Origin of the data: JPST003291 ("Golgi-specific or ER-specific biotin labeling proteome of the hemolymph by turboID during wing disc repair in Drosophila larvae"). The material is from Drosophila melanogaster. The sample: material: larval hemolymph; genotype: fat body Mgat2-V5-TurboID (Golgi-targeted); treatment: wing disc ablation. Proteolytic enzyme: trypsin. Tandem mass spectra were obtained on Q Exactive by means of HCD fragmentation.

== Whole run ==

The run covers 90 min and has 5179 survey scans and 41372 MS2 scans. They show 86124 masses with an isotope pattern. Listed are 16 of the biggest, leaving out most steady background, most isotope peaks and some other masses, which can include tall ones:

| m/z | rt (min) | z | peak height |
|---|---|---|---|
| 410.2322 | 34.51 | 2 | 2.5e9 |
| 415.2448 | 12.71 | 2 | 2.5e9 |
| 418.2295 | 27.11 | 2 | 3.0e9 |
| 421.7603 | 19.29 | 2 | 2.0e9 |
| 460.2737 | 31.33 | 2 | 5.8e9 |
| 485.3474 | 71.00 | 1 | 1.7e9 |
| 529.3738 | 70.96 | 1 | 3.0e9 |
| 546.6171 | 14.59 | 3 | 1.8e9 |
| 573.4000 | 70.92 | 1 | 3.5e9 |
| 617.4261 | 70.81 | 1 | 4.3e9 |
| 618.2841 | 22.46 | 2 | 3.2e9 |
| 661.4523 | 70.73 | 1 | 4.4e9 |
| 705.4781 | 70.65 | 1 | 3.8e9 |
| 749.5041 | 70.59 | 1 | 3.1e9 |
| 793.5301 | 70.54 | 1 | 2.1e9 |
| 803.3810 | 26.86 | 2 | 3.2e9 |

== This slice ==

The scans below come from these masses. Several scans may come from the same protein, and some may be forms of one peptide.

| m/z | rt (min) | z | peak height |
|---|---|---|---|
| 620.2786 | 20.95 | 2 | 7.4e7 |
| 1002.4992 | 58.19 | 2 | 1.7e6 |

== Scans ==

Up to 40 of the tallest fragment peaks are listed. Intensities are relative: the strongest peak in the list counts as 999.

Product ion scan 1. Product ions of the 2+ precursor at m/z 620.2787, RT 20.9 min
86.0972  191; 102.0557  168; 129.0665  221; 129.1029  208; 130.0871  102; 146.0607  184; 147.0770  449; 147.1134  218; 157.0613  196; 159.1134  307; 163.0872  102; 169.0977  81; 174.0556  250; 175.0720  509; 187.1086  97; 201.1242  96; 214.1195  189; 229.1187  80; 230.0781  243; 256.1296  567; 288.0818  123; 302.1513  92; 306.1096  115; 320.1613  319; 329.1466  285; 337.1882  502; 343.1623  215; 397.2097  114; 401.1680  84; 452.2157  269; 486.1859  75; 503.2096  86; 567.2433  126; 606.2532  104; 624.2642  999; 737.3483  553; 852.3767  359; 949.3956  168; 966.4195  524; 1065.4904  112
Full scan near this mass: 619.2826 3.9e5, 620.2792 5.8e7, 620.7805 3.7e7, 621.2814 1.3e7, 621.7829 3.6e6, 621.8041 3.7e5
Ranking: unknown

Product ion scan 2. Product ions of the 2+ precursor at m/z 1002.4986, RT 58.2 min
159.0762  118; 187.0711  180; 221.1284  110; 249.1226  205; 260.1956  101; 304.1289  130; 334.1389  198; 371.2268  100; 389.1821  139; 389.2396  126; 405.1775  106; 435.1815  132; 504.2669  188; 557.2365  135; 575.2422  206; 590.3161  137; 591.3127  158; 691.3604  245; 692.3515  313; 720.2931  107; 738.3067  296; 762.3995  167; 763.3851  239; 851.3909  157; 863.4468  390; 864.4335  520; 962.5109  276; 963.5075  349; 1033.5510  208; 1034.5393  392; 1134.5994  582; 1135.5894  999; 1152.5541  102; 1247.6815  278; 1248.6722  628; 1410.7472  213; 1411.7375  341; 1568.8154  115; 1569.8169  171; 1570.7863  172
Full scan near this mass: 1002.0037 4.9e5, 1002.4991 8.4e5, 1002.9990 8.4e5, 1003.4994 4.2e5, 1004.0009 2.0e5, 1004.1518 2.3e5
Ranking: unassigned

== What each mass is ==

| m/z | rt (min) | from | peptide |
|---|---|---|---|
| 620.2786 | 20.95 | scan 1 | unknown |
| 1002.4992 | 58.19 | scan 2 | unknown |